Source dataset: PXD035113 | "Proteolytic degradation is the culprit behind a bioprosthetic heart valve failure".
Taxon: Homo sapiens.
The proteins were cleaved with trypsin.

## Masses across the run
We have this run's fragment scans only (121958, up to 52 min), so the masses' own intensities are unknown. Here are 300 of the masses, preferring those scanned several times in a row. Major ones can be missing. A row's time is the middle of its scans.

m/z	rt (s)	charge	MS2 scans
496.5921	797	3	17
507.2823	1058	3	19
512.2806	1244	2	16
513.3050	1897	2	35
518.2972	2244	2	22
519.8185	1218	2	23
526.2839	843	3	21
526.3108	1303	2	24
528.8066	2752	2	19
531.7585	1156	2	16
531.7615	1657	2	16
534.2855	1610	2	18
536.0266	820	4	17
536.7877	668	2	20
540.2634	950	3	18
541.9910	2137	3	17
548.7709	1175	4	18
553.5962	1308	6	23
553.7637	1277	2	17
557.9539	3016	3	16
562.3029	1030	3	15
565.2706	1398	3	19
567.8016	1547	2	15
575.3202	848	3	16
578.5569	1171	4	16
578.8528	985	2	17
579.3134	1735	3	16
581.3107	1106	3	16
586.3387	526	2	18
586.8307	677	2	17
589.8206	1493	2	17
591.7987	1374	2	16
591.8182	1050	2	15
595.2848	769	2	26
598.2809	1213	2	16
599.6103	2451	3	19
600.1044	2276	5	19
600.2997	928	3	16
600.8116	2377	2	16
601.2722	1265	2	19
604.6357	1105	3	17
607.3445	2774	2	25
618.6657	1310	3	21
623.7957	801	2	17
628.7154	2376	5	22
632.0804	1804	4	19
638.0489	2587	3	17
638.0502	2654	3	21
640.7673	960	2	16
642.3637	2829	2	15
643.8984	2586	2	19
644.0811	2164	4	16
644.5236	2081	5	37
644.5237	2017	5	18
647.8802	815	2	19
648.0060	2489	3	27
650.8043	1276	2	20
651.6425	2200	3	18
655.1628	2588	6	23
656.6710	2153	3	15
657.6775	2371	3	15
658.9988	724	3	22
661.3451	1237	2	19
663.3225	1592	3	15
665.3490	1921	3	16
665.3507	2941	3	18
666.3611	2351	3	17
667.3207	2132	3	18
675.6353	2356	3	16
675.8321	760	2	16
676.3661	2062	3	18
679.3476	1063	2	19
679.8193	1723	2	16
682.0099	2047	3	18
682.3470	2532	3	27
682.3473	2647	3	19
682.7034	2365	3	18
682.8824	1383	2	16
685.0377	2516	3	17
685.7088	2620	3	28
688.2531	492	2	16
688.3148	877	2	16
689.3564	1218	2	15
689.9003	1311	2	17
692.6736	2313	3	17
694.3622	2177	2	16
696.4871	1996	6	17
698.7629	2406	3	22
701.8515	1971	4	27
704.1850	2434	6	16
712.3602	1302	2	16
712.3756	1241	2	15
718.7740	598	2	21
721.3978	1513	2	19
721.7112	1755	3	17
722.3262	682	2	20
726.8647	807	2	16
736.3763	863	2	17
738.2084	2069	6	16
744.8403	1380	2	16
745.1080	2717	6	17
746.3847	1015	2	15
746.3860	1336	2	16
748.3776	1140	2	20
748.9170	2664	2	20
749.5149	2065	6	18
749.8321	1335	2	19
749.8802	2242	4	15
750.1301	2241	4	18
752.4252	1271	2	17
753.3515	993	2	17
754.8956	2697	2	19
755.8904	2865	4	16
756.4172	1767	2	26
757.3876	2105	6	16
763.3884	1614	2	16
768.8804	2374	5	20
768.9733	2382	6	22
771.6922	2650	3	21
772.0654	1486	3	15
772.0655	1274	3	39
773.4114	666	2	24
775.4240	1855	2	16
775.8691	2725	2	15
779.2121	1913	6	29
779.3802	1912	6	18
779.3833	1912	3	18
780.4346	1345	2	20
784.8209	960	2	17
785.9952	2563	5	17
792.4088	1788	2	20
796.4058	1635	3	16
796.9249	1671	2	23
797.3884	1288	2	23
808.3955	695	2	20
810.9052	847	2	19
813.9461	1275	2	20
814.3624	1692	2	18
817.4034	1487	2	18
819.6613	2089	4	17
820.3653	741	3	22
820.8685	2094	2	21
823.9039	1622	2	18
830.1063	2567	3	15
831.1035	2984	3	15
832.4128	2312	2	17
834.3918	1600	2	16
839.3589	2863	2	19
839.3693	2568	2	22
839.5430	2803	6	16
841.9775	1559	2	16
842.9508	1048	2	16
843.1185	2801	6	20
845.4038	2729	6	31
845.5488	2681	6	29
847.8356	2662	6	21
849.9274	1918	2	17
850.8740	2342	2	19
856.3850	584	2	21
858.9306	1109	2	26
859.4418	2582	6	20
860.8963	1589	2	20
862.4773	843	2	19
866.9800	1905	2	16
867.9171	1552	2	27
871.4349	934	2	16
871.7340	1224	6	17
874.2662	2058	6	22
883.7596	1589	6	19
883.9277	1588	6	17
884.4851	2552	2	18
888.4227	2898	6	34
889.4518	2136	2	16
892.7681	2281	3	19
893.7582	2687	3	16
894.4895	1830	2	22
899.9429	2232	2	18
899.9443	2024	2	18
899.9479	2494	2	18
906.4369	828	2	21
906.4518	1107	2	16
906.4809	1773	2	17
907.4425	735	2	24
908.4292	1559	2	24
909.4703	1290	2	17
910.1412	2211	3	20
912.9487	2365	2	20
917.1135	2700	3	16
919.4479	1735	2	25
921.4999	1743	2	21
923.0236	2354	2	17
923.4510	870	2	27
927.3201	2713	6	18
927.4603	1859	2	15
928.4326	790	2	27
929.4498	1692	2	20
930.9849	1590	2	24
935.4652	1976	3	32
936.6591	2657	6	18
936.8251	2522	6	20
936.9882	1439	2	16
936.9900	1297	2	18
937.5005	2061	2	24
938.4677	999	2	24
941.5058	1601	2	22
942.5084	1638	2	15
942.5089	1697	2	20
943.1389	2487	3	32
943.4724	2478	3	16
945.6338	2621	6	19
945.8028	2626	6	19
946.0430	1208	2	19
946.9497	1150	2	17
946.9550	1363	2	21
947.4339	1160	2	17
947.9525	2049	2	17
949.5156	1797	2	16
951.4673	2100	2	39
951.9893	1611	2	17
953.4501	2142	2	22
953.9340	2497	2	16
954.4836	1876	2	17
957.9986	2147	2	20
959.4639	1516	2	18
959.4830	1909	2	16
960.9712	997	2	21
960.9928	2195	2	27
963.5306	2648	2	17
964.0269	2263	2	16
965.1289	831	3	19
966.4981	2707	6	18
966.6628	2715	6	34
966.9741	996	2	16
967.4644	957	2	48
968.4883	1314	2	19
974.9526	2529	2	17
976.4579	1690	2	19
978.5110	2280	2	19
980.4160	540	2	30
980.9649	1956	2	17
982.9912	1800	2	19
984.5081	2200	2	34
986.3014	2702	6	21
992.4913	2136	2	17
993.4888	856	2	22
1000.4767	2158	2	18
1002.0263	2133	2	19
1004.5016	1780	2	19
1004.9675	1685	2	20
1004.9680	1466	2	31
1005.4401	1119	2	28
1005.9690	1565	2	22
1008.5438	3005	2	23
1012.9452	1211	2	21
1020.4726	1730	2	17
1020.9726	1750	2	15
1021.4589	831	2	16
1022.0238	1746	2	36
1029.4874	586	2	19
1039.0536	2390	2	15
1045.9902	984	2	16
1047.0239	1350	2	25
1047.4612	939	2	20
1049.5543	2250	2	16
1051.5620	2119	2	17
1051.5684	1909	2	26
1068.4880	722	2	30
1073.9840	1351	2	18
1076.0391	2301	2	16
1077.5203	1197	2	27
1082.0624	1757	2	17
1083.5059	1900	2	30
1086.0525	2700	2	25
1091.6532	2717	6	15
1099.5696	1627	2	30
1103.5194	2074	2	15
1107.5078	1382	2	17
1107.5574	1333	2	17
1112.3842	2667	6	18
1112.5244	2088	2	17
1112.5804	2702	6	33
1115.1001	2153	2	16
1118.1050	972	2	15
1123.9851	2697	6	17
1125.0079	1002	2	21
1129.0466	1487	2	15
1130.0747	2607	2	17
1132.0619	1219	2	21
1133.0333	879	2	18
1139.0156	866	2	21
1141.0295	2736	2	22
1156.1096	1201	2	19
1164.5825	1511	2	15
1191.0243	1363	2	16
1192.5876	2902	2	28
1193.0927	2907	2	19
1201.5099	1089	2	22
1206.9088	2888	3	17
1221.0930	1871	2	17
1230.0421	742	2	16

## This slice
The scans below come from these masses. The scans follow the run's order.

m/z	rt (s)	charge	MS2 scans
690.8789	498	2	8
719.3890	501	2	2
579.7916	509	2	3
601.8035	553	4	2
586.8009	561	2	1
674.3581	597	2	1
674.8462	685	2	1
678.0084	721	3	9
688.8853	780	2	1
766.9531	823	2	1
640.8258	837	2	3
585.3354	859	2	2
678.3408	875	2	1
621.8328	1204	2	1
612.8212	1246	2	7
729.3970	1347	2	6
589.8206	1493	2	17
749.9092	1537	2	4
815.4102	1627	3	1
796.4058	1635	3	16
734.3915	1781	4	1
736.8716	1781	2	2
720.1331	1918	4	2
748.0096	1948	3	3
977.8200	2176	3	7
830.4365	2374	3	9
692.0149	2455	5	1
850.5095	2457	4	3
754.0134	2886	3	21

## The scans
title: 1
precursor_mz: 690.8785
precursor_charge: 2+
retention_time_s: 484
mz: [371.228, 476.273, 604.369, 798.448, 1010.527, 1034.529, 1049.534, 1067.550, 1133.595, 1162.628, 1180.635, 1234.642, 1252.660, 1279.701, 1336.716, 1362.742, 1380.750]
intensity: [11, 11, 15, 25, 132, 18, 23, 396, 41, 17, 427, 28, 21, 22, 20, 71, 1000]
Ions assigned: y4 = 476.273, y5 +K = 604.369, y7 +GH = 798.448, y9 +PD = 1010.527, y10 +G = 1067.550, y11 +I = 1180.635, y12 +V = 1279.701, b4 = 371.228, b10 = 1034.529, b11 +V = 1133.595, b12 +T = 1234.642, y10-H2O = 1049.534, y11-H2O = 1162.628, parent = 1380.750
Proposed sequence: TVIGPDGHKEVTK
Assignment confidence: high, 99%

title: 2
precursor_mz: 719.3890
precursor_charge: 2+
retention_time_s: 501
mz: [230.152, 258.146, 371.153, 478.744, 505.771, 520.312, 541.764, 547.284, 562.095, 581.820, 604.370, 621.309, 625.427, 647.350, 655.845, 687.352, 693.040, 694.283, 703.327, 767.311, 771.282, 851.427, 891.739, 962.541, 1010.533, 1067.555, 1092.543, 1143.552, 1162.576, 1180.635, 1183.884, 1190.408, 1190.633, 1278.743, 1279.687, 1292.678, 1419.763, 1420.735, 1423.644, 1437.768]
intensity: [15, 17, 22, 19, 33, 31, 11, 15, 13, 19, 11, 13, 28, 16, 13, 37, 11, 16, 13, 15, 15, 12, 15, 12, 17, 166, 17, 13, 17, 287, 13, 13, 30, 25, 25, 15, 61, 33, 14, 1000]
Relative to scan 1, this peptide measures about 57.02 Da heavier. The peaks in common include scan 1's y5, y9, y10 and y11. Moved by the same mass: scan 1's b11 to 1190.633.
Ions assigned: y5 = 604.370, y9 = 1010.533, y9 2+ = 505.771, y10 +G = 1067.555, y11 +I = 1180.635, b2 +[+57.0215]-TV = 258.146, b11 = 1190.633, y11-H2O 2+ = 581.820, a2 = 230.152
Proposed sequence: [+57.0215]-TVIGPDGHKEVTK
Assignment confidence: medium, 70%
Other possibilities: something unlisted - very low, 30%

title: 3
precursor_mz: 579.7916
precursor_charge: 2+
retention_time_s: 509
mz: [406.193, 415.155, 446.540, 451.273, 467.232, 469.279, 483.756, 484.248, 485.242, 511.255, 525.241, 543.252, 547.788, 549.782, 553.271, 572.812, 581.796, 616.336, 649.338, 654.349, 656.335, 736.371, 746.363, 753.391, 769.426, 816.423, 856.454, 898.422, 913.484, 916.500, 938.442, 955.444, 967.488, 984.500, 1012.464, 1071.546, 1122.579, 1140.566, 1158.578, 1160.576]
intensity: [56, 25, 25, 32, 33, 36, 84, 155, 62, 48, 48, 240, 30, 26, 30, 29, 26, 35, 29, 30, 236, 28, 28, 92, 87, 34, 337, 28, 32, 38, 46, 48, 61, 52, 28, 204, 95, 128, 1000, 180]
Ions assigned: y4 = 406.193, y5 +H = 543.252, y6 +L = 656.335, y7 +L = 769.426, y8 +S = 856.454, y9 +Q = 984.500, y10 +S = 1071.546, b6 = 616.336, b7 +H = 753.391, b9 +SD = 955.444, b10 +G = 1012.464, y5-H2O = 525.241, y9-NH3 = 967.488, y9-H2O 2+ = 483.756, y9-NH3 2+ = 484.248, b5-H2O = 485.242, b7-NH3 = 736.371, parent = 1158.578
Proposed sequence: SSQSLLHSDGK
Assignment confidence: high, 99%

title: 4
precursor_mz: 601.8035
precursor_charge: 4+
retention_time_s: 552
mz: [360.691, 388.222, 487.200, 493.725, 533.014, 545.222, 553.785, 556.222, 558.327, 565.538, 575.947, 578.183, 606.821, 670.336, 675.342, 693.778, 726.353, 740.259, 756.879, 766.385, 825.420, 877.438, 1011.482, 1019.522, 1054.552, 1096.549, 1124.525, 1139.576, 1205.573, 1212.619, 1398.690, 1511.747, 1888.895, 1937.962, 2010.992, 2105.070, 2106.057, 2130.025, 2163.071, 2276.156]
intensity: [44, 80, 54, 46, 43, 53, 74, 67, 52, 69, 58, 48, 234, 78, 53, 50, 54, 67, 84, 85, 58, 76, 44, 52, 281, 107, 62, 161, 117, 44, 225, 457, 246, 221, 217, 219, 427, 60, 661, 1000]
Ions assigned: y4 = 388.222, y6 +GL = 558.327, y13 = 1212.619, y13 2+ = 606.821, y15 +GE = 1398.690, y16 +P[+15.9949] = 1511.747, y21 = 1937.962, y22 3+ +A = 670.336, y23 +P = 2106.057, y24 +G = 2163.071, b24 = 2130.025
Proposed sequence: GSPGPAGPKGSP[+15.9949]GEAGRP[+15.9949]GEAGLP[+15.9949]GAK
Assignment confidence: very low, 30%
Other possibilities: GSP[+15.9949]GPAGPKGSPGEAGRP[+15.9949]GEAGLP[+15.9949]GAK - very low, 5%; something unlisted - medium, 65%
These differ only in where the modification sits.

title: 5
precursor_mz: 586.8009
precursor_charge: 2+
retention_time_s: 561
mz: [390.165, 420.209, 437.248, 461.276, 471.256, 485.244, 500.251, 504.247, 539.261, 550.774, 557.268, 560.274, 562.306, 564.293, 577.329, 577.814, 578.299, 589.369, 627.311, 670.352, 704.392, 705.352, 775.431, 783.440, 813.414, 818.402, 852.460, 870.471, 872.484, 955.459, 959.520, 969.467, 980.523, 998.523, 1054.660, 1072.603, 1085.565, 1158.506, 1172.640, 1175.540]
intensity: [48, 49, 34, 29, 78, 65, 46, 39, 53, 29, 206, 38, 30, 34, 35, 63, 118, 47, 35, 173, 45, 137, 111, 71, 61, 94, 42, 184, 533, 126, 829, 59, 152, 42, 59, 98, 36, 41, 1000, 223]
Ions assigned: nothing assigned
Proposed sequence: unassigned

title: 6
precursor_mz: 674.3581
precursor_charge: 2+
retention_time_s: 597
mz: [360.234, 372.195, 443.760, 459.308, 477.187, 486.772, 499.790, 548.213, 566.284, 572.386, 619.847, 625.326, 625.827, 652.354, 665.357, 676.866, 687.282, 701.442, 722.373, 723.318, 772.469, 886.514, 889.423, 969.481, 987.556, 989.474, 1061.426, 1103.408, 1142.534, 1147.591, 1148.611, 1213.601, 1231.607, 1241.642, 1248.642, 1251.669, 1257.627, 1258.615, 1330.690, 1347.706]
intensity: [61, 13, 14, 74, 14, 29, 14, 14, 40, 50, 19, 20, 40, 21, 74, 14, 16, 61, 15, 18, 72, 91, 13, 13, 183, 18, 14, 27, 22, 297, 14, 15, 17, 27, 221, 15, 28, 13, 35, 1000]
Ions assigned: y3 +KGR = 360.234, y4 +V = 459.308, y5 +L = 572.386, y6 +E = 701.442, y7 +A = 772.469, y8 +N = 886.514, y8 2+ = 443.760, y9 +T = 987.556, y10 +C[+57.0215] = 1147.591, y11 +T = 1248.642, b8 = 889.423, y11-NH3 = 1231.607, parent-H2O 2+ = 665.357, parent = 1347.706
Proposed sequence: VTC[+57.0215]TNAELVKGR
Assignment confidence: high, 99%

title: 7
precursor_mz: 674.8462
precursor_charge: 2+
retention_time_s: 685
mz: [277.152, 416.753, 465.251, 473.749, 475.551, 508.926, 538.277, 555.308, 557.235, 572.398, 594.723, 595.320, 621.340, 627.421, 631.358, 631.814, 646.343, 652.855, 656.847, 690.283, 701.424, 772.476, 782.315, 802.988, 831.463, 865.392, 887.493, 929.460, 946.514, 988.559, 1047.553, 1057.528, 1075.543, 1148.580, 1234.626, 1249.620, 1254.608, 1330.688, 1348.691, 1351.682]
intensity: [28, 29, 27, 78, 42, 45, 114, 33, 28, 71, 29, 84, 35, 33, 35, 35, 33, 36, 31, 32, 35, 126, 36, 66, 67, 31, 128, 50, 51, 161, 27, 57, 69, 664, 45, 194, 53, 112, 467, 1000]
Against scan 6, the neutral mass is about 0.98 Da heavier. Shared peaks include that scan's y5 and y7. Shifted by that mass: that scan's y8 to 887.493, y10 to 1148.580, y11 to 1249.620.
Ions assigned: y5 = 572.398, y6 +E = 701.424, y7 +A = 772.476, y8 +N[+0.9840] = 887.493, y9 +T = 988.559, y10 +C[+57.0215] = 1148.580, y11 +T = 1249.620, parent = 1348.691
Proposed sequence: VTC[+57.0215]TN[+0.9840]AELVKGR
Assignment confidence: high, 99%

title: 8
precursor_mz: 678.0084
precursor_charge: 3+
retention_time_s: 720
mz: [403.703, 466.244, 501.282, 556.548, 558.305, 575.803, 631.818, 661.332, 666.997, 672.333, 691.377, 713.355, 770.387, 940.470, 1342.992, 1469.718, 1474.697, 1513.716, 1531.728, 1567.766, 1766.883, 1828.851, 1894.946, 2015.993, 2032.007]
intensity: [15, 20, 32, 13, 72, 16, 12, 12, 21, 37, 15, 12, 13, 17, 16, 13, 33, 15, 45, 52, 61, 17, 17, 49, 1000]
Ions assigned: y4 = 501.282, y6 +PD[+57.0215] = 770.387, y13 = 1469.718, y16 +TVP = 1766.883, y17 +Q = 1894.946, b4 = 466.244, b12 2+ = 631.818, b14 +PD[+57.0215] = 1531.728, b14-H2O = 1513.716, parent-NH3 3+ = 672.333, parent = 2032.007
Proposed sequence: HQTVPQNTGGKNPD[+57.0215]PWAK
Assignment confidence: very low, 30%
Other possibilities: HQTVPQNTGGKNPDPWAK[+57.0215] - very low, 5%; something unlisted - medium, 65%
These differ only in where the modification sits.

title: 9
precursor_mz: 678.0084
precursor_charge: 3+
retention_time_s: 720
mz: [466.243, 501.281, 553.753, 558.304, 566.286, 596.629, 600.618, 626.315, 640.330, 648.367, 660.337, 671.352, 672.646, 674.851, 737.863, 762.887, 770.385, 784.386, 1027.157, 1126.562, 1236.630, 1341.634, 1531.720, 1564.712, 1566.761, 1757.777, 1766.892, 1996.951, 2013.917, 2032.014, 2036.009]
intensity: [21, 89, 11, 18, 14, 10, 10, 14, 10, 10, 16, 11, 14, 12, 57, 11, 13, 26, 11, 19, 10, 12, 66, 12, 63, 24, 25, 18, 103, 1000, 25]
Ions assigned: y4 = 501.281, y6 +PD[+57.0215] = 770.385, y10 = 1126.562, y12 +NT = 1341.634, y14 +PQ = 1566.761, y16 +TV = 1766.892, b4 = 466.243, b14 = 1531.720, b11-NH3 2+ = 566.286
Proposed sequence: HQTVPQNTGGKNPD[+57.0215]PWAK
Assignment confidence: very low, 25%
Other possibilities: HQTVPQNTGGK[+57.0215]NPDPWAK - very low, 5%; something unlisted - medium, 70%
These differ only in where the modification sits.

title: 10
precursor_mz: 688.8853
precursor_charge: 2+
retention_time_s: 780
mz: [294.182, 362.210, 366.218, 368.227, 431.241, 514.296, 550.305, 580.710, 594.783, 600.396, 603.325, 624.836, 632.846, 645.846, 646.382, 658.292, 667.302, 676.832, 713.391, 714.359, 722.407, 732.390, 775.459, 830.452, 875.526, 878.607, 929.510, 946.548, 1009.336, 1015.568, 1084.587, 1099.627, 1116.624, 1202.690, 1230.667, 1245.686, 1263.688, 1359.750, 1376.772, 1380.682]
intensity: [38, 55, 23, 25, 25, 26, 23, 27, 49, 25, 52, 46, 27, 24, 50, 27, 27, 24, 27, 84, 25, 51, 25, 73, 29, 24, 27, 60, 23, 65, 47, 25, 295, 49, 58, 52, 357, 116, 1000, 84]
Ions assigned: y2 +FK = 294.182, y3 +H = 431.241, y5 +TA = 603.325, y7 +VQ = 830.452, y8 +K[+57.0215] = 1015.568, y9 +T = 1116.624, y10 +F = 1263.688, b3 +IFT = 362.210, b8 = 946.548, b10 +HF = 1230.667, y6-NH3 = 714.359, y9-NH3 2+ = 550.305, y10-H2O = 1245.686, b8-NH3 = 929.510, parent = 1376.772, internal TK[+57.0215]VQ = 514.296
Proposed sequence: IFTK[+57.0215]VQTAHFK
Assignment confidence: fairly high, 90%

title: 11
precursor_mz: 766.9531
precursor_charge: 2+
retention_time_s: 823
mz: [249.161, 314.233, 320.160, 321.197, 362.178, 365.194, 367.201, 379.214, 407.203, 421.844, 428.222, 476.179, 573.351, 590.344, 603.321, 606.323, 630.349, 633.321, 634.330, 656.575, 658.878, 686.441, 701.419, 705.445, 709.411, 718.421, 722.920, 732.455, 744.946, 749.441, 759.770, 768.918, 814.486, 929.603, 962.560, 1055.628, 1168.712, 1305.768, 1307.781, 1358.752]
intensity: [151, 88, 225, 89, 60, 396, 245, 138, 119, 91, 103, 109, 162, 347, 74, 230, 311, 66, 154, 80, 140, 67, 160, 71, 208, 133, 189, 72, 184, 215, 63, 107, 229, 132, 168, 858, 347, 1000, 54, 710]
Ions assigned: y4 = 573.351, y6 +LQ = 814.486, y8 +QL = 1055.628, y9 +I = 1168.712, y10 +H = 1305.768, b3 +VQH = 365.194, internal QK[+57.0215]N = 428.222
Proposed sequence: VQHIQLLQK[+57.0215]NVR
Assignment confidence: low, 60%
Other possibilities: something unlisted - low, 40%

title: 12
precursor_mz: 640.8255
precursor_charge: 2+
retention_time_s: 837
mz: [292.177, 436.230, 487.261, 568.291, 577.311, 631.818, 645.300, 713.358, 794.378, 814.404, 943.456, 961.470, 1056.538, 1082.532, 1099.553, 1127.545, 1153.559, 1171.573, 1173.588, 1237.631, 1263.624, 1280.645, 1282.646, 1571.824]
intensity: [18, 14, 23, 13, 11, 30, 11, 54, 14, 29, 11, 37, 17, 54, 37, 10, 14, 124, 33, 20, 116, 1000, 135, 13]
Ions assigned: y4 = 487.261, y6 +PE = 713.358, y7 +T = 814.404, y8 +F = 961.470, b5 = 568.291, b7 +PE = 794.378, y8-H2O = 943.456, y9-H2O = 1056.538, a3 = 292.177, parent-H2O 2+ = 631.818
Proposed sequence: HS[-18.0106]IFTPETNPR
Assignment confidence: very low, 35%
Other possibilities: something unlisted - medium, 65%

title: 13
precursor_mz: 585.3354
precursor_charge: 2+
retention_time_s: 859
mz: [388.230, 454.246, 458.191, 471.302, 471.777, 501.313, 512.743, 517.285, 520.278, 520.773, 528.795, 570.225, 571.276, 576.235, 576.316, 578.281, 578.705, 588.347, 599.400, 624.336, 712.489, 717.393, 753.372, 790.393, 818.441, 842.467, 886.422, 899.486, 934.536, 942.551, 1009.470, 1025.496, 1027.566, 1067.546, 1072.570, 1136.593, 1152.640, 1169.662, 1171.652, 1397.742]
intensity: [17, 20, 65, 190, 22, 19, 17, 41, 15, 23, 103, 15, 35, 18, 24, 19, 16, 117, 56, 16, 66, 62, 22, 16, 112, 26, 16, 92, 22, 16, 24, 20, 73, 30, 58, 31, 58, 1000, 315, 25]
Ions assigned: y4 = 471.302, y5 +K = 599.400, y6 +L = 712.489, y8 +DD = 942.551, y8 2+ = 471.777, y9 2+ +N = 528.795, b4 = 458.191, b5 +L = 571.276, y9-NH3 2+ = 520.278
Proposed sequence: LNDDLKPAKR
Assignment confidence: high, 99%

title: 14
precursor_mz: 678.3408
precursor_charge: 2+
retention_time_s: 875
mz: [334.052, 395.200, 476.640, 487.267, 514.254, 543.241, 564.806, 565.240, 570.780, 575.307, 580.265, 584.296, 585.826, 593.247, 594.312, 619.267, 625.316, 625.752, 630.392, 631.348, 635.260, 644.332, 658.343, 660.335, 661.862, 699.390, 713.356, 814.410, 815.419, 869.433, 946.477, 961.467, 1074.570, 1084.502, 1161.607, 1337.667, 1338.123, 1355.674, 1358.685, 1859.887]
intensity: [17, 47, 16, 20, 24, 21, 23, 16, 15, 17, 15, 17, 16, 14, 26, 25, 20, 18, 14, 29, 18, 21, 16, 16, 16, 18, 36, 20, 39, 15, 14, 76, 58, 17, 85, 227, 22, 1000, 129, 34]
Ions assigned: y4 = 487.267, y6 +PE = 713.356, y7 +T = 814.410, y8 +F = 961.467, y9 +I = 1074.570, y10 +S = 1161.607, b3 +[+57.0215]-HSI = 395.200, b9 = 1084.502, b5-H2O = 625.316, parent = 1355.674
Proposed sequence: [+57.0215]-HSIFTPETNPR
Assignment confidence: low, 55%
Other possibilities: H[+57.0215]SIFTPETNPR - very low, 35%
These differ only in where the modification sits.

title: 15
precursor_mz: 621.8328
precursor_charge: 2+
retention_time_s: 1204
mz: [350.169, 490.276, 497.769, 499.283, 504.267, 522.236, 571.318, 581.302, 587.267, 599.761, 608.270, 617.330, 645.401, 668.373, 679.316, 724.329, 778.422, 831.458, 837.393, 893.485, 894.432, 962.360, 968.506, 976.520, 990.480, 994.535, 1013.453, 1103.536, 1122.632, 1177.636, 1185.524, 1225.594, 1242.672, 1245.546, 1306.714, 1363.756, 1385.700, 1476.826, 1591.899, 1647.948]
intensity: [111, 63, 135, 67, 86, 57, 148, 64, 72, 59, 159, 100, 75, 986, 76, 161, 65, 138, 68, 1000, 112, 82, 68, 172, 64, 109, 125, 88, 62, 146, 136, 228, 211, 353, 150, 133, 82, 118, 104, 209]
Ions assigned: y5 = 571.318, y6 +P = 668.373, y8 +PQ = 893.485, y9 +T = 994.535, y9 2+ = 497.769, b3 +TFT = 350.169, y7-H2O = 778.422, y9-H2O = 976.520
Proposed sequence: TFTPQPPGLER
Assignment confidence: fairly high, 90%
Another precursor seems to contribute: KAEEEHLGILGPQLHADVGDKVK [z=4] - b5 = 587.267, b6 = 724.329, y8 = 831.458, b8 = 894.432, y12 = 1306.714, y14 = 1476.826

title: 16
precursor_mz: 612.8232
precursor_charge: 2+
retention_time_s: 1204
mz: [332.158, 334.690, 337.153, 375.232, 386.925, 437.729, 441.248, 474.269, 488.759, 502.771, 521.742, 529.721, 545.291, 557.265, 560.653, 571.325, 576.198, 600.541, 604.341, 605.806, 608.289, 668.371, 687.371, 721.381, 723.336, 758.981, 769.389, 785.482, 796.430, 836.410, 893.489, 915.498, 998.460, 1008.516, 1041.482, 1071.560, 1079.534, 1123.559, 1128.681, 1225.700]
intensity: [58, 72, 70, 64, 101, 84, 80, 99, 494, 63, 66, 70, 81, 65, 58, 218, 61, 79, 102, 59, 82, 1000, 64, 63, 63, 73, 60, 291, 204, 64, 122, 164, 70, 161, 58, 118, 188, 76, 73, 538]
Compared with scan 15, this peptide measures about 18.02 Da lighter. Shared peaks include scan 15's y5, y6 and y8. Moved by the same mass, divided by the ion's charge: that scan's b3 to 332.158, y9 2+ to 488.759.
Ions assigned: y4 = 474.269, y5 +P = 571.325, y6 +P = 668.371, y6 2+ = 334.690, y7 +Q = 796.430, y8 +P = 893.489, y9 2+ +T[-18.0106] = 488.759, b3 +TFT[-18.0106] = 332.158, b5 +PQ = 557.265
Proposed sequence: TFT[-18.0106]PQPPGLER
Assignment confidence: medium, 75%
Other possibilities: T[-18.0106]FTPQPPGLER - very low, 15%
These differ only in where the modification sits.

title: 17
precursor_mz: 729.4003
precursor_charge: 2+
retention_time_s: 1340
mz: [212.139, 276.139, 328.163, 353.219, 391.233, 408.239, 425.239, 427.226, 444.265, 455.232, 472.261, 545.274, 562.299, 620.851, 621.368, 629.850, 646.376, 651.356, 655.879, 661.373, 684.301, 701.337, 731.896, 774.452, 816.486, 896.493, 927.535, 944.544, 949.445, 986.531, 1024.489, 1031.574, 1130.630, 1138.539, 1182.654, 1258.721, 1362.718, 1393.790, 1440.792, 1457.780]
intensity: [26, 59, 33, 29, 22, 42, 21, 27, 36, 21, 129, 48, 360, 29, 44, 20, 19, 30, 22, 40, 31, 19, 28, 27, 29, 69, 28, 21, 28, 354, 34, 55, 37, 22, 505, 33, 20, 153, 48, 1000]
Ions assigned: nothing assigned
Proposed sequence: not identified

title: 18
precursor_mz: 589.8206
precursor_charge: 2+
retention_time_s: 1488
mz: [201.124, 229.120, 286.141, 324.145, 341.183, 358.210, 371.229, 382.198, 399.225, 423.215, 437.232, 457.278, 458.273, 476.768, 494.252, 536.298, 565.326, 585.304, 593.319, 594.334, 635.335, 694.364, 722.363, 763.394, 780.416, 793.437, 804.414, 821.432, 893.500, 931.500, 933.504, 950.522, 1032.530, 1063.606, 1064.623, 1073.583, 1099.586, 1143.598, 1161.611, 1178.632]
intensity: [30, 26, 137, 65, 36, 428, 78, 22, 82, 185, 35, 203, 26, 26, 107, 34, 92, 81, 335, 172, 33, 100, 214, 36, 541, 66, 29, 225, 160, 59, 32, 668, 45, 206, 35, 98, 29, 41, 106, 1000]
Ions assigned: y3 +PNK = 358.210, y4 +V = 457.278, y5 +H = 594.334, y6 +W = 780.416, y7 +I = 893.500, y8 +G = 950.522, y9 +L = 1063.606, b2 +DL = 229.120, b3 +G = 286.141, b4 +I = 399.225, b5 +W = 585.304, b6 +H = 722.363, b7 +V = 821.432, b9 +PN = 1032.530, y3-NH3 = 341.183, y6-NH3 = 763.394, y6-NH3 2+ = 382.198, y8-NH3 = 933.504, a2 = 201.124, a4 = 371.229, a6 = 694.364, a7 = 793.437, parent = 1178.632, internal WH = 324.145, internal WHV = 423.215, internal IWH = 437.232, internal GIWH = 494.252, internal IWHV = 536.298
Proposed sequence: DLGIWHVPNK
Assignment confidence: high, 99%

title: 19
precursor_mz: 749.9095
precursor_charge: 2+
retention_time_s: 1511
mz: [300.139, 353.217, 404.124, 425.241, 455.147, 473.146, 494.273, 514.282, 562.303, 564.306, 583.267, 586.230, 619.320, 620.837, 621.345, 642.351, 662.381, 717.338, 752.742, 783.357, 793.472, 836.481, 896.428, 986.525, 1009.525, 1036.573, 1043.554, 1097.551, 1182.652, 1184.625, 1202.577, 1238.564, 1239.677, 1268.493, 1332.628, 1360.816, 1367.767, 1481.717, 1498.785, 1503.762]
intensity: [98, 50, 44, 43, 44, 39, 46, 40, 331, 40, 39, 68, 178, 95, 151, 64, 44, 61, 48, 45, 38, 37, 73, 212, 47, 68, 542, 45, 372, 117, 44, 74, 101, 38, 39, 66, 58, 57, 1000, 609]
Ions assigned: y5 = 562.303, y9 = 986.525, y11 +PV = 1182.652, y12 +K[+57.0215] = 1367.767, b2-NH3 = 300.139, internal VPDL = 425.241
Proposed sequence: MK[+57.0215]PVPDLVPGNFK
Assignment confidence: very low, 30%
Other possibilities: something unlisted - medium, 70%

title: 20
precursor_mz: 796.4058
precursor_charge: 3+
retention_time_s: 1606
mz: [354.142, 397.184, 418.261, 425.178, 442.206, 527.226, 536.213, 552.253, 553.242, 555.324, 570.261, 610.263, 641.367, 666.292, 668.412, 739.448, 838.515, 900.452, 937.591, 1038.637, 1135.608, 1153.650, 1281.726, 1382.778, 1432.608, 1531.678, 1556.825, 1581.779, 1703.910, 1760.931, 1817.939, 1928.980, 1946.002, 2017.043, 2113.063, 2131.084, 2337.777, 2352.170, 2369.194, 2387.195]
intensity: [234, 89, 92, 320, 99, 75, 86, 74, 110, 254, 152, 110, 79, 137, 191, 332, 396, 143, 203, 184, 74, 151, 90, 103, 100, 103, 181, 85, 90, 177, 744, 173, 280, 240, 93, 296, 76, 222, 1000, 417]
Ions assigned: y4 = 418.261, y5 +H = 555.324, y6 +L = 668.412, y7 +A = 739.448, y8 +V = 838.515, y9 +V = 937.591, y10 +T = 1038.637, y11 +D = 1153.650, y12 +Q = 1281.726, y12 2+ = 641.367, y13 +T = 1382.778, y15 +SS = 1556.825, y16 +F = 1703.910, y17 +G = 1760.931, y18 +G = 1817.939, y19 +Q = 1946.002, y20 +A = 2017.043, y21 +N = 2131.084, b4 = 442.206, b5 +Q = 570.261, y18-H2O 2+ = 900.452, y19-NH3 = 1928.980, y21-H2O = 2113.063, b3-NH3 = 354.142, b4-NH3 = 425.178, b5-H2O = 552.253, b5-NH3 = 553.242, b6-NH3 = 610.263, b7-H2O = 666.292, b14-H2O = 1432.608, b15-H2O = 1531.678, parent = 2387.195
Proposed sequence: QQNAQGGFSSTQDTVVALHALSK
Assignment confidence: high, 99%

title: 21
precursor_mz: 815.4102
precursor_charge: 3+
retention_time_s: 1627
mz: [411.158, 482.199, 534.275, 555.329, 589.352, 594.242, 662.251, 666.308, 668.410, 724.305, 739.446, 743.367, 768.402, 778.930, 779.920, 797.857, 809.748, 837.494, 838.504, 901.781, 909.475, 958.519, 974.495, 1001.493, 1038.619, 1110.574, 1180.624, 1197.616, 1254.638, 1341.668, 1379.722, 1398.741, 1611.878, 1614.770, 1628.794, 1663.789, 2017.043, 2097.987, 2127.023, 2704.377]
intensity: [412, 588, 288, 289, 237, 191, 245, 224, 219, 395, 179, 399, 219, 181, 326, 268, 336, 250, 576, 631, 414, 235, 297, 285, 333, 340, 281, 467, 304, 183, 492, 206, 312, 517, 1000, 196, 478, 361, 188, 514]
Ions assigned: nothing assigned
Proposed sequence: no reliable match

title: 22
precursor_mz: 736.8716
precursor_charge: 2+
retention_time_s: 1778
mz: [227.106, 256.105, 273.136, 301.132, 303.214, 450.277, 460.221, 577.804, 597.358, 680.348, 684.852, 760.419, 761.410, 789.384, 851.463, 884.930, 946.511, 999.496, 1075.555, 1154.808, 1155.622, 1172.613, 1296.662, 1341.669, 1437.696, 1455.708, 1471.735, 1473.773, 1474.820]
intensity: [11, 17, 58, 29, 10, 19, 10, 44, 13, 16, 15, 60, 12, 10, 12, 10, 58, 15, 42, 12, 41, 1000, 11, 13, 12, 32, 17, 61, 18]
Ions assigned: y2 +KR = 303.214, y3 +F = 450.277, y4 +F = 597.358, y5 +Y = 760.419, y7 +SV = 946.511, y8 +E = 1075.555, y9 +P = 1172.613, b2 +NW = 301.132, y9-H2O 2+ = 577.804, y10-NH3 = 1341.669, a2 = 273.136
Proposed sequence: NWPESVYFFKR
Assignment confidence: high, 99%

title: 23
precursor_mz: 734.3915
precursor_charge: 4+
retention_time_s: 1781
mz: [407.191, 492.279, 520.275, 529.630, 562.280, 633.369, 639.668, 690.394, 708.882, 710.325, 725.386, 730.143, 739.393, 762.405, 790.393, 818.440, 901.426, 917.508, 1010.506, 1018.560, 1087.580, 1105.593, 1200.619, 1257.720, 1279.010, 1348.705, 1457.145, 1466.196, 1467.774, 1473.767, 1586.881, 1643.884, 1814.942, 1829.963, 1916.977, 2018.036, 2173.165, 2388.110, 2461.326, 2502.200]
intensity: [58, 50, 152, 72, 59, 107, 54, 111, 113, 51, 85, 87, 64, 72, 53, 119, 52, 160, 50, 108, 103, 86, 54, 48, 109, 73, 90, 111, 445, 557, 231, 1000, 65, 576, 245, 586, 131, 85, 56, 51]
Ions assigned: y6 = 690.394, y12 2+ = 708.882, y13 +G = 1473.767, y14 +L = 1586.881, y14 3+ = 529.630, y15 +G = 1643.884, y16 +W = 1829.963, y17 +S = 1916.977, y17 3+ = 639.668, y18 +T = 2018.036, y20 2+ +GV = 1087.580, y20 3+ = 725.386, b3 +DKY = 407.191, b4 +I = 520.275, b5 +L = 633.369, b7 +QG = 818.440, b8 +V = 917.508, b9 +T = 1018.560, b10 +S = 1105.593, b12 +WG = 1348.705, a4 = 492.279, parent-NH3 4+ = 730.143, parent 2+ = 1467.774
Proposed sequence: DKYILQGVTSWGLGC[+57.0215]ARPNKPGVYVR
Assignment confidence: high, 99%

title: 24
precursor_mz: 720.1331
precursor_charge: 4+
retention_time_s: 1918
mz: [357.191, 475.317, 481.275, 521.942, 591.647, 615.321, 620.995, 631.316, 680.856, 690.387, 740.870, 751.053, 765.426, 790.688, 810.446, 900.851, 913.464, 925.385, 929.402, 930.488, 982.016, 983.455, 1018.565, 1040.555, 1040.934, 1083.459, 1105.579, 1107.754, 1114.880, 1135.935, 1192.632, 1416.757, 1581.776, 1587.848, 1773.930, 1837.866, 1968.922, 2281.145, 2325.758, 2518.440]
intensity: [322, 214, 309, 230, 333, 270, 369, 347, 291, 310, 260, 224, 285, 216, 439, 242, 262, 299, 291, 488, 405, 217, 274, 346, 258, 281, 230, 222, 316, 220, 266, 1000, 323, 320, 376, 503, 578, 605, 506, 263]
Against scan 23, this peptide measures about 57.03 Da lighter. Shared peaks include scan 23's b9, b10 and y6. Moved by the same mass: scan 23's y13 to 1416.757.
Ions assigned: y6 = 690.387, y13 = 1416.757, y14 2+ +L = 765.426, y16 3+ +WG = 591.647, y17 2+ +S = 930.488, b9 = 1018.565, b10 +S = 1105.579, internal WGL = 357.191
Proposed sequence: DKYILQGVTSWGLGCARPNKPGVYVR
Assignment confidence: low, 60%
Other possibilities: something unlisted - low, 40%

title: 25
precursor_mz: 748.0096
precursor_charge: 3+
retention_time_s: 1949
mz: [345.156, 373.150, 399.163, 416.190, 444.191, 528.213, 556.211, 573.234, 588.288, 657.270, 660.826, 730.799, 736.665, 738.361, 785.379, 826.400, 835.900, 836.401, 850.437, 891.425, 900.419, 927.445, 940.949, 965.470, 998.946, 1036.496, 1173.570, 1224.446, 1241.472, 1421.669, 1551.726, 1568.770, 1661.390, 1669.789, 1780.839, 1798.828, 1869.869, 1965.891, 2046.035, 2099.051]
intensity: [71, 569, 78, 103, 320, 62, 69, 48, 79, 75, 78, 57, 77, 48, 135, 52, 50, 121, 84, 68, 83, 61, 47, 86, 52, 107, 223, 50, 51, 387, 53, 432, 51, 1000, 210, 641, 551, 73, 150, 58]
Ions assigned: y7 = 850.437, y8 +D = 965.470, y9 +A = 1036.496, y10 +H = 1173.570, y11 2+ +F = 660.826, y12 +T = 1421.669, y13 +F = 1568.770, y14 +T = 1669.789, y15 +E = 1798.828, y16 +A = 1869.869, b3 +[-18.0106]-EFN = 373.150, b4 +A = 444.191, b5 +E = 573.234, y13-NH3 = 1551.726, y14-H2O 2+ = 826.400, y15-H2O = 1780.839, y17-H2O = 1965.891, b5-NH3 = 556.211, a3 = 345.156
Proposed sequence: [-18.0106]-EFNAETFTFHADIC[+57.0215]TLSEK
Assignment confidence: medium, 70%
Other possibilities: something unlisted - very low, 30%

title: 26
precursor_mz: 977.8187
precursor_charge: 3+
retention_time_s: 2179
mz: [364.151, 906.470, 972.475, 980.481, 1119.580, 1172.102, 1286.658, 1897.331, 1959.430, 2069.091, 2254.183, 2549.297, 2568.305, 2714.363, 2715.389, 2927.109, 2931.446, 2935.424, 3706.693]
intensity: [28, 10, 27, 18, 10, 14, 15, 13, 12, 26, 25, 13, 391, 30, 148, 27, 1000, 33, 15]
Ions assigned: nothing assigned
Proposed sequence: none found

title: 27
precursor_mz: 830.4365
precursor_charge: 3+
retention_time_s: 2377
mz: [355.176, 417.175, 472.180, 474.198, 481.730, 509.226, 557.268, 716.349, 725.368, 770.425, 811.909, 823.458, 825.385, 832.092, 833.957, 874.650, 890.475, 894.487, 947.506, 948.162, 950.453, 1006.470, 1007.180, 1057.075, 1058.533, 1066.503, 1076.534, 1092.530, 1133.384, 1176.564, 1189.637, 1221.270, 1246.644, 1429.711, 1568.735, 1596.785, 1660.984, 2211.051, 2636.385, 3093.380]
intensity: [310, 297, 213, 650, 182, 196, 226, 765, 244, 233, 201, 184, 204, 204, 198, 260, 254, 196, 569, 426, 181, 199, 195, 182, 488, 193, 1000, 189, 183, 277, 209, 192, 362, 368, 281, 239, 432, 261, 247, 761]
Ions assigned: y8 = 894.487, y21 2+ = 1058.533, b8 = 716.349, b12 = 1092.530
Proposed sequence: VSLAGAC[+57.0215]GVGGYGSRSLYNLGGSKR selected as M+3
Assignment confidence: low, 50%
Other possibilities: something unlisted - low, 50%

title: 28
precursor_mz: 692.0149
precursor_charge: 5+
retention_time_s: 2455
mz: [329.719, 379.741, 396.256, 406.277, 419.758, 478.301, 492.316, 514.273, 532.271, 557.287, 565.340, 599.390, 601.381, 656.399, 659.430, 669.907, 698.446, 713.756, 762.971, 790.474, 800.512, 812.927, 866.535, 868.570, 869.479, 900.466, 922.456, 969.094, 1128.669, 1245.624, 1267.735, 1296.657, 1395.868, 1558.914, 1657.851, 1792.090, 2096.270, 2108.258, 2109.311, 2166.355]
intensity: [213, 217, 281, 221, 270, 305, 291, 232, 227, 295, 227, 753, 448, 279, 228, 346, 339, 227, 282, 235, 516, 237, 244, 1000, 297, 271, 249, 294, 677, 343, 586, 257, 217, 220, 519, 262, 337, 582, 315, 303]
Ions assigned: nothing assigned
Proposed sequence: unknown

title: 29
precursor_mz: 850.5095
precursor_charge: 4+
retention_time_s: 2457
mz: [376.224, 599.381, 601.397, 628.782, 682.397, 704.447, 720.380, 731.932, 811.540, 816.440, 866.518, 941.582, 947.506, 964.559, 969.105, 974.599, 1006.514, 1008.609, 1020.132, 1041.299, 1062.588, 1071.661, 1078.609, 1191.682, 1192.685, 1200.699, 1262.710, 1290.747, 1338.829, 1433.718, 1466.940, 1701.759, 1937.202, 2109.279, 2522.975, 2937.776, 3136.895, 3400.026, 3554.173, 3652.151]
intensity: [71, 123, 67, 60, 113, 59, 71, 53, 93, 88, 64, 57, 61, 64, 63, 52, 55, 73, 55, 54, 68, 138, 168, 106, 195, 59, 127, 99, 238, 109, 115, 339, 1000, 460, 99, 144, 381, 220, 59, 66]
Ions assigned: y5 = 601.397, y7 +PI = 811.540, y8 +Y = 974.599, y9 +P = 1071.661, y12 +PGI = 1338.829, y17 = 1937.202, y17 2+ = 969.105, y19 +AT = 2109.279, y27 3+ = 1008.609, y28 +L = 3136.895, b3 +YVL = 376.224, b8 = 964.559, b9 +N = 1078.609, b10 +L = 1191.682, b11 +V = 1290.747, b13 2+ +AT = 731.932
Proposed sequence: YVLSPYKLNLVATPLFLKPGIPYPIKVQVK
Assignment confidence: fairly high, 90%

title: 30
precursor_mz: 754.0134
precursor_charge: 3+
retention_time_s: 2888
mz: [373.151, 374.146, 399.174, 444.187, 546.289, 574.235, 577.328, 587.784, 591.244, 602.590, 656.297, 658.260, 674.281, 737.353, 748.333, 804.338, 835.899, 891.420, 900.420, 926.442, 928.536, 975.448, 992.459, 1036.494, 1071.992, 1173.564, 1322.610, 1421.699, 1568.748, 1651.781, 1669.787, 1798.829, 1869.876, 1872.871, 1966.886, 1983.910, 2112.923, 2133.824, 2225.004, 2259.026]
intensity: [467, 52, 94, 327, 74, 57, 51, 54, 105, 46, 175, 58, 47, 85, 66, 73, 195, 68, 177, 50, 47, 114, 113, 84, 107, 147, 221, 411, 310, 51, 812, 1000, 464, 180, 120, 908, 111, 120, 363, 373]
Ions assigned: y5 = 577.328, y6 +C[+57.0215] = 737.353, y9 +ADI = 1036.494, y10 +H = 1173.564, y12 +TF = 1421.699, y13 +F = 1568.748, y14 +T = 1669.787, y15 +E = 1798.829, y16 +A = 1869.876, y17 +N = 1983.910, y17 2+ = 992.459, b5 = 591.244, y14-H2O = 1651.781, y15-NH3 2+ = 891.420, y16-H2O 2+ = 926.442, b3-H2O = 373.151, b4-H2O = 444.187, b6-H2O = 674.281, b17-H2O = 1966.886, parent-NH3 3+ = 748.333
Proposed sequence: EFNAETFTFHADIC[+57.0215]TLSEK
Assignment confidence: high, 99%

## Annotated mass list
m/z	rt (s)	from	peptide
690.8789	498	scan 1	TVIGPDGHKEVTK
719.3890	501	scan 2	[+57.0215]-TVIGPDGHKEVTK (uncertain)
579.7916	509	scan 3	SSQSLLHSDGK
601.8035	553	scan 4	GSPGPAGPKGSP[+15.9949]GEAGRP[+15.9949]GEAGLP[+15.9949]GAK (only a guess)
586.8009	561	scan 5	no label
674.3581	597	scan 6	VTC[+57.0215]TNAELVKGR
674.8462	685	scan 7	VTC[+57.0215]TN[+0.9840]AELVKGR
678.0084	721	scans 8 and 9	HQTVPQNTGGKNPD[+57.0215]PWAK (only a guess)
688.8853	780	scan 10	IFTK[+57.0215]VQTAHFK
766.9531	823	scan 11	VQHIQLLQK[+57.0215]NVR (uncertain)
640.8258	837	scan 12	HS[-18.0106]IFTPETNPR (only a guess)
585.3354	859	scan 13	LNDDLKPAKR
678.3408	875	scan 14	[+57.0215]-HSIFTPETNPR (site uncertain)
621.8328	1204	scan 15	TFTPQPPGLER
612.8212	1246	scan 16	TFT[-18.0106]PQPPGLER (site uncertain)
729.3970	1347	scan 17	no label
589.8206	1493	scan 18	DLGIWHVPNK
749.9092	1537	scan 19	MK[+57.0215]PVPDLVPGNFK (only a guess)
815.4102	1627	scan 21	no label
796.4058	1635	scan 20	QQNAQGGFSSTQDTVVALHALSK
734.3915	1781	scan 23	DKYILQGVTSWGLGC[+57.0215]ARPNKPGVYVR
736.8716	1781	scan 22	NWPESVYFFKR
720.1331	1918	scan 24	DKYILQGVTSWGLGCARPNKPGVYVR (uncertain)
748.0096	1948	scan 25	[-18.0106]-EFNAETFTFHADIC[+57.0215]TLSEK (uncertain)
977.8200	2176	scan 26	no label
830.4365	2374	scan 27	VSLAGAC[+57.0215]GVGGYGSRSLYNLGGSKR selected as M+3 (uncertain)
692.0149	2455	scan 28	no label
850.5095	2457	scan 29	YVLSPYKLNLVATPLFLKPGIPYPIKVQVK
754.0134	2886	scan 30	EFNAETFTFHADIC[+57.0215]TLSEK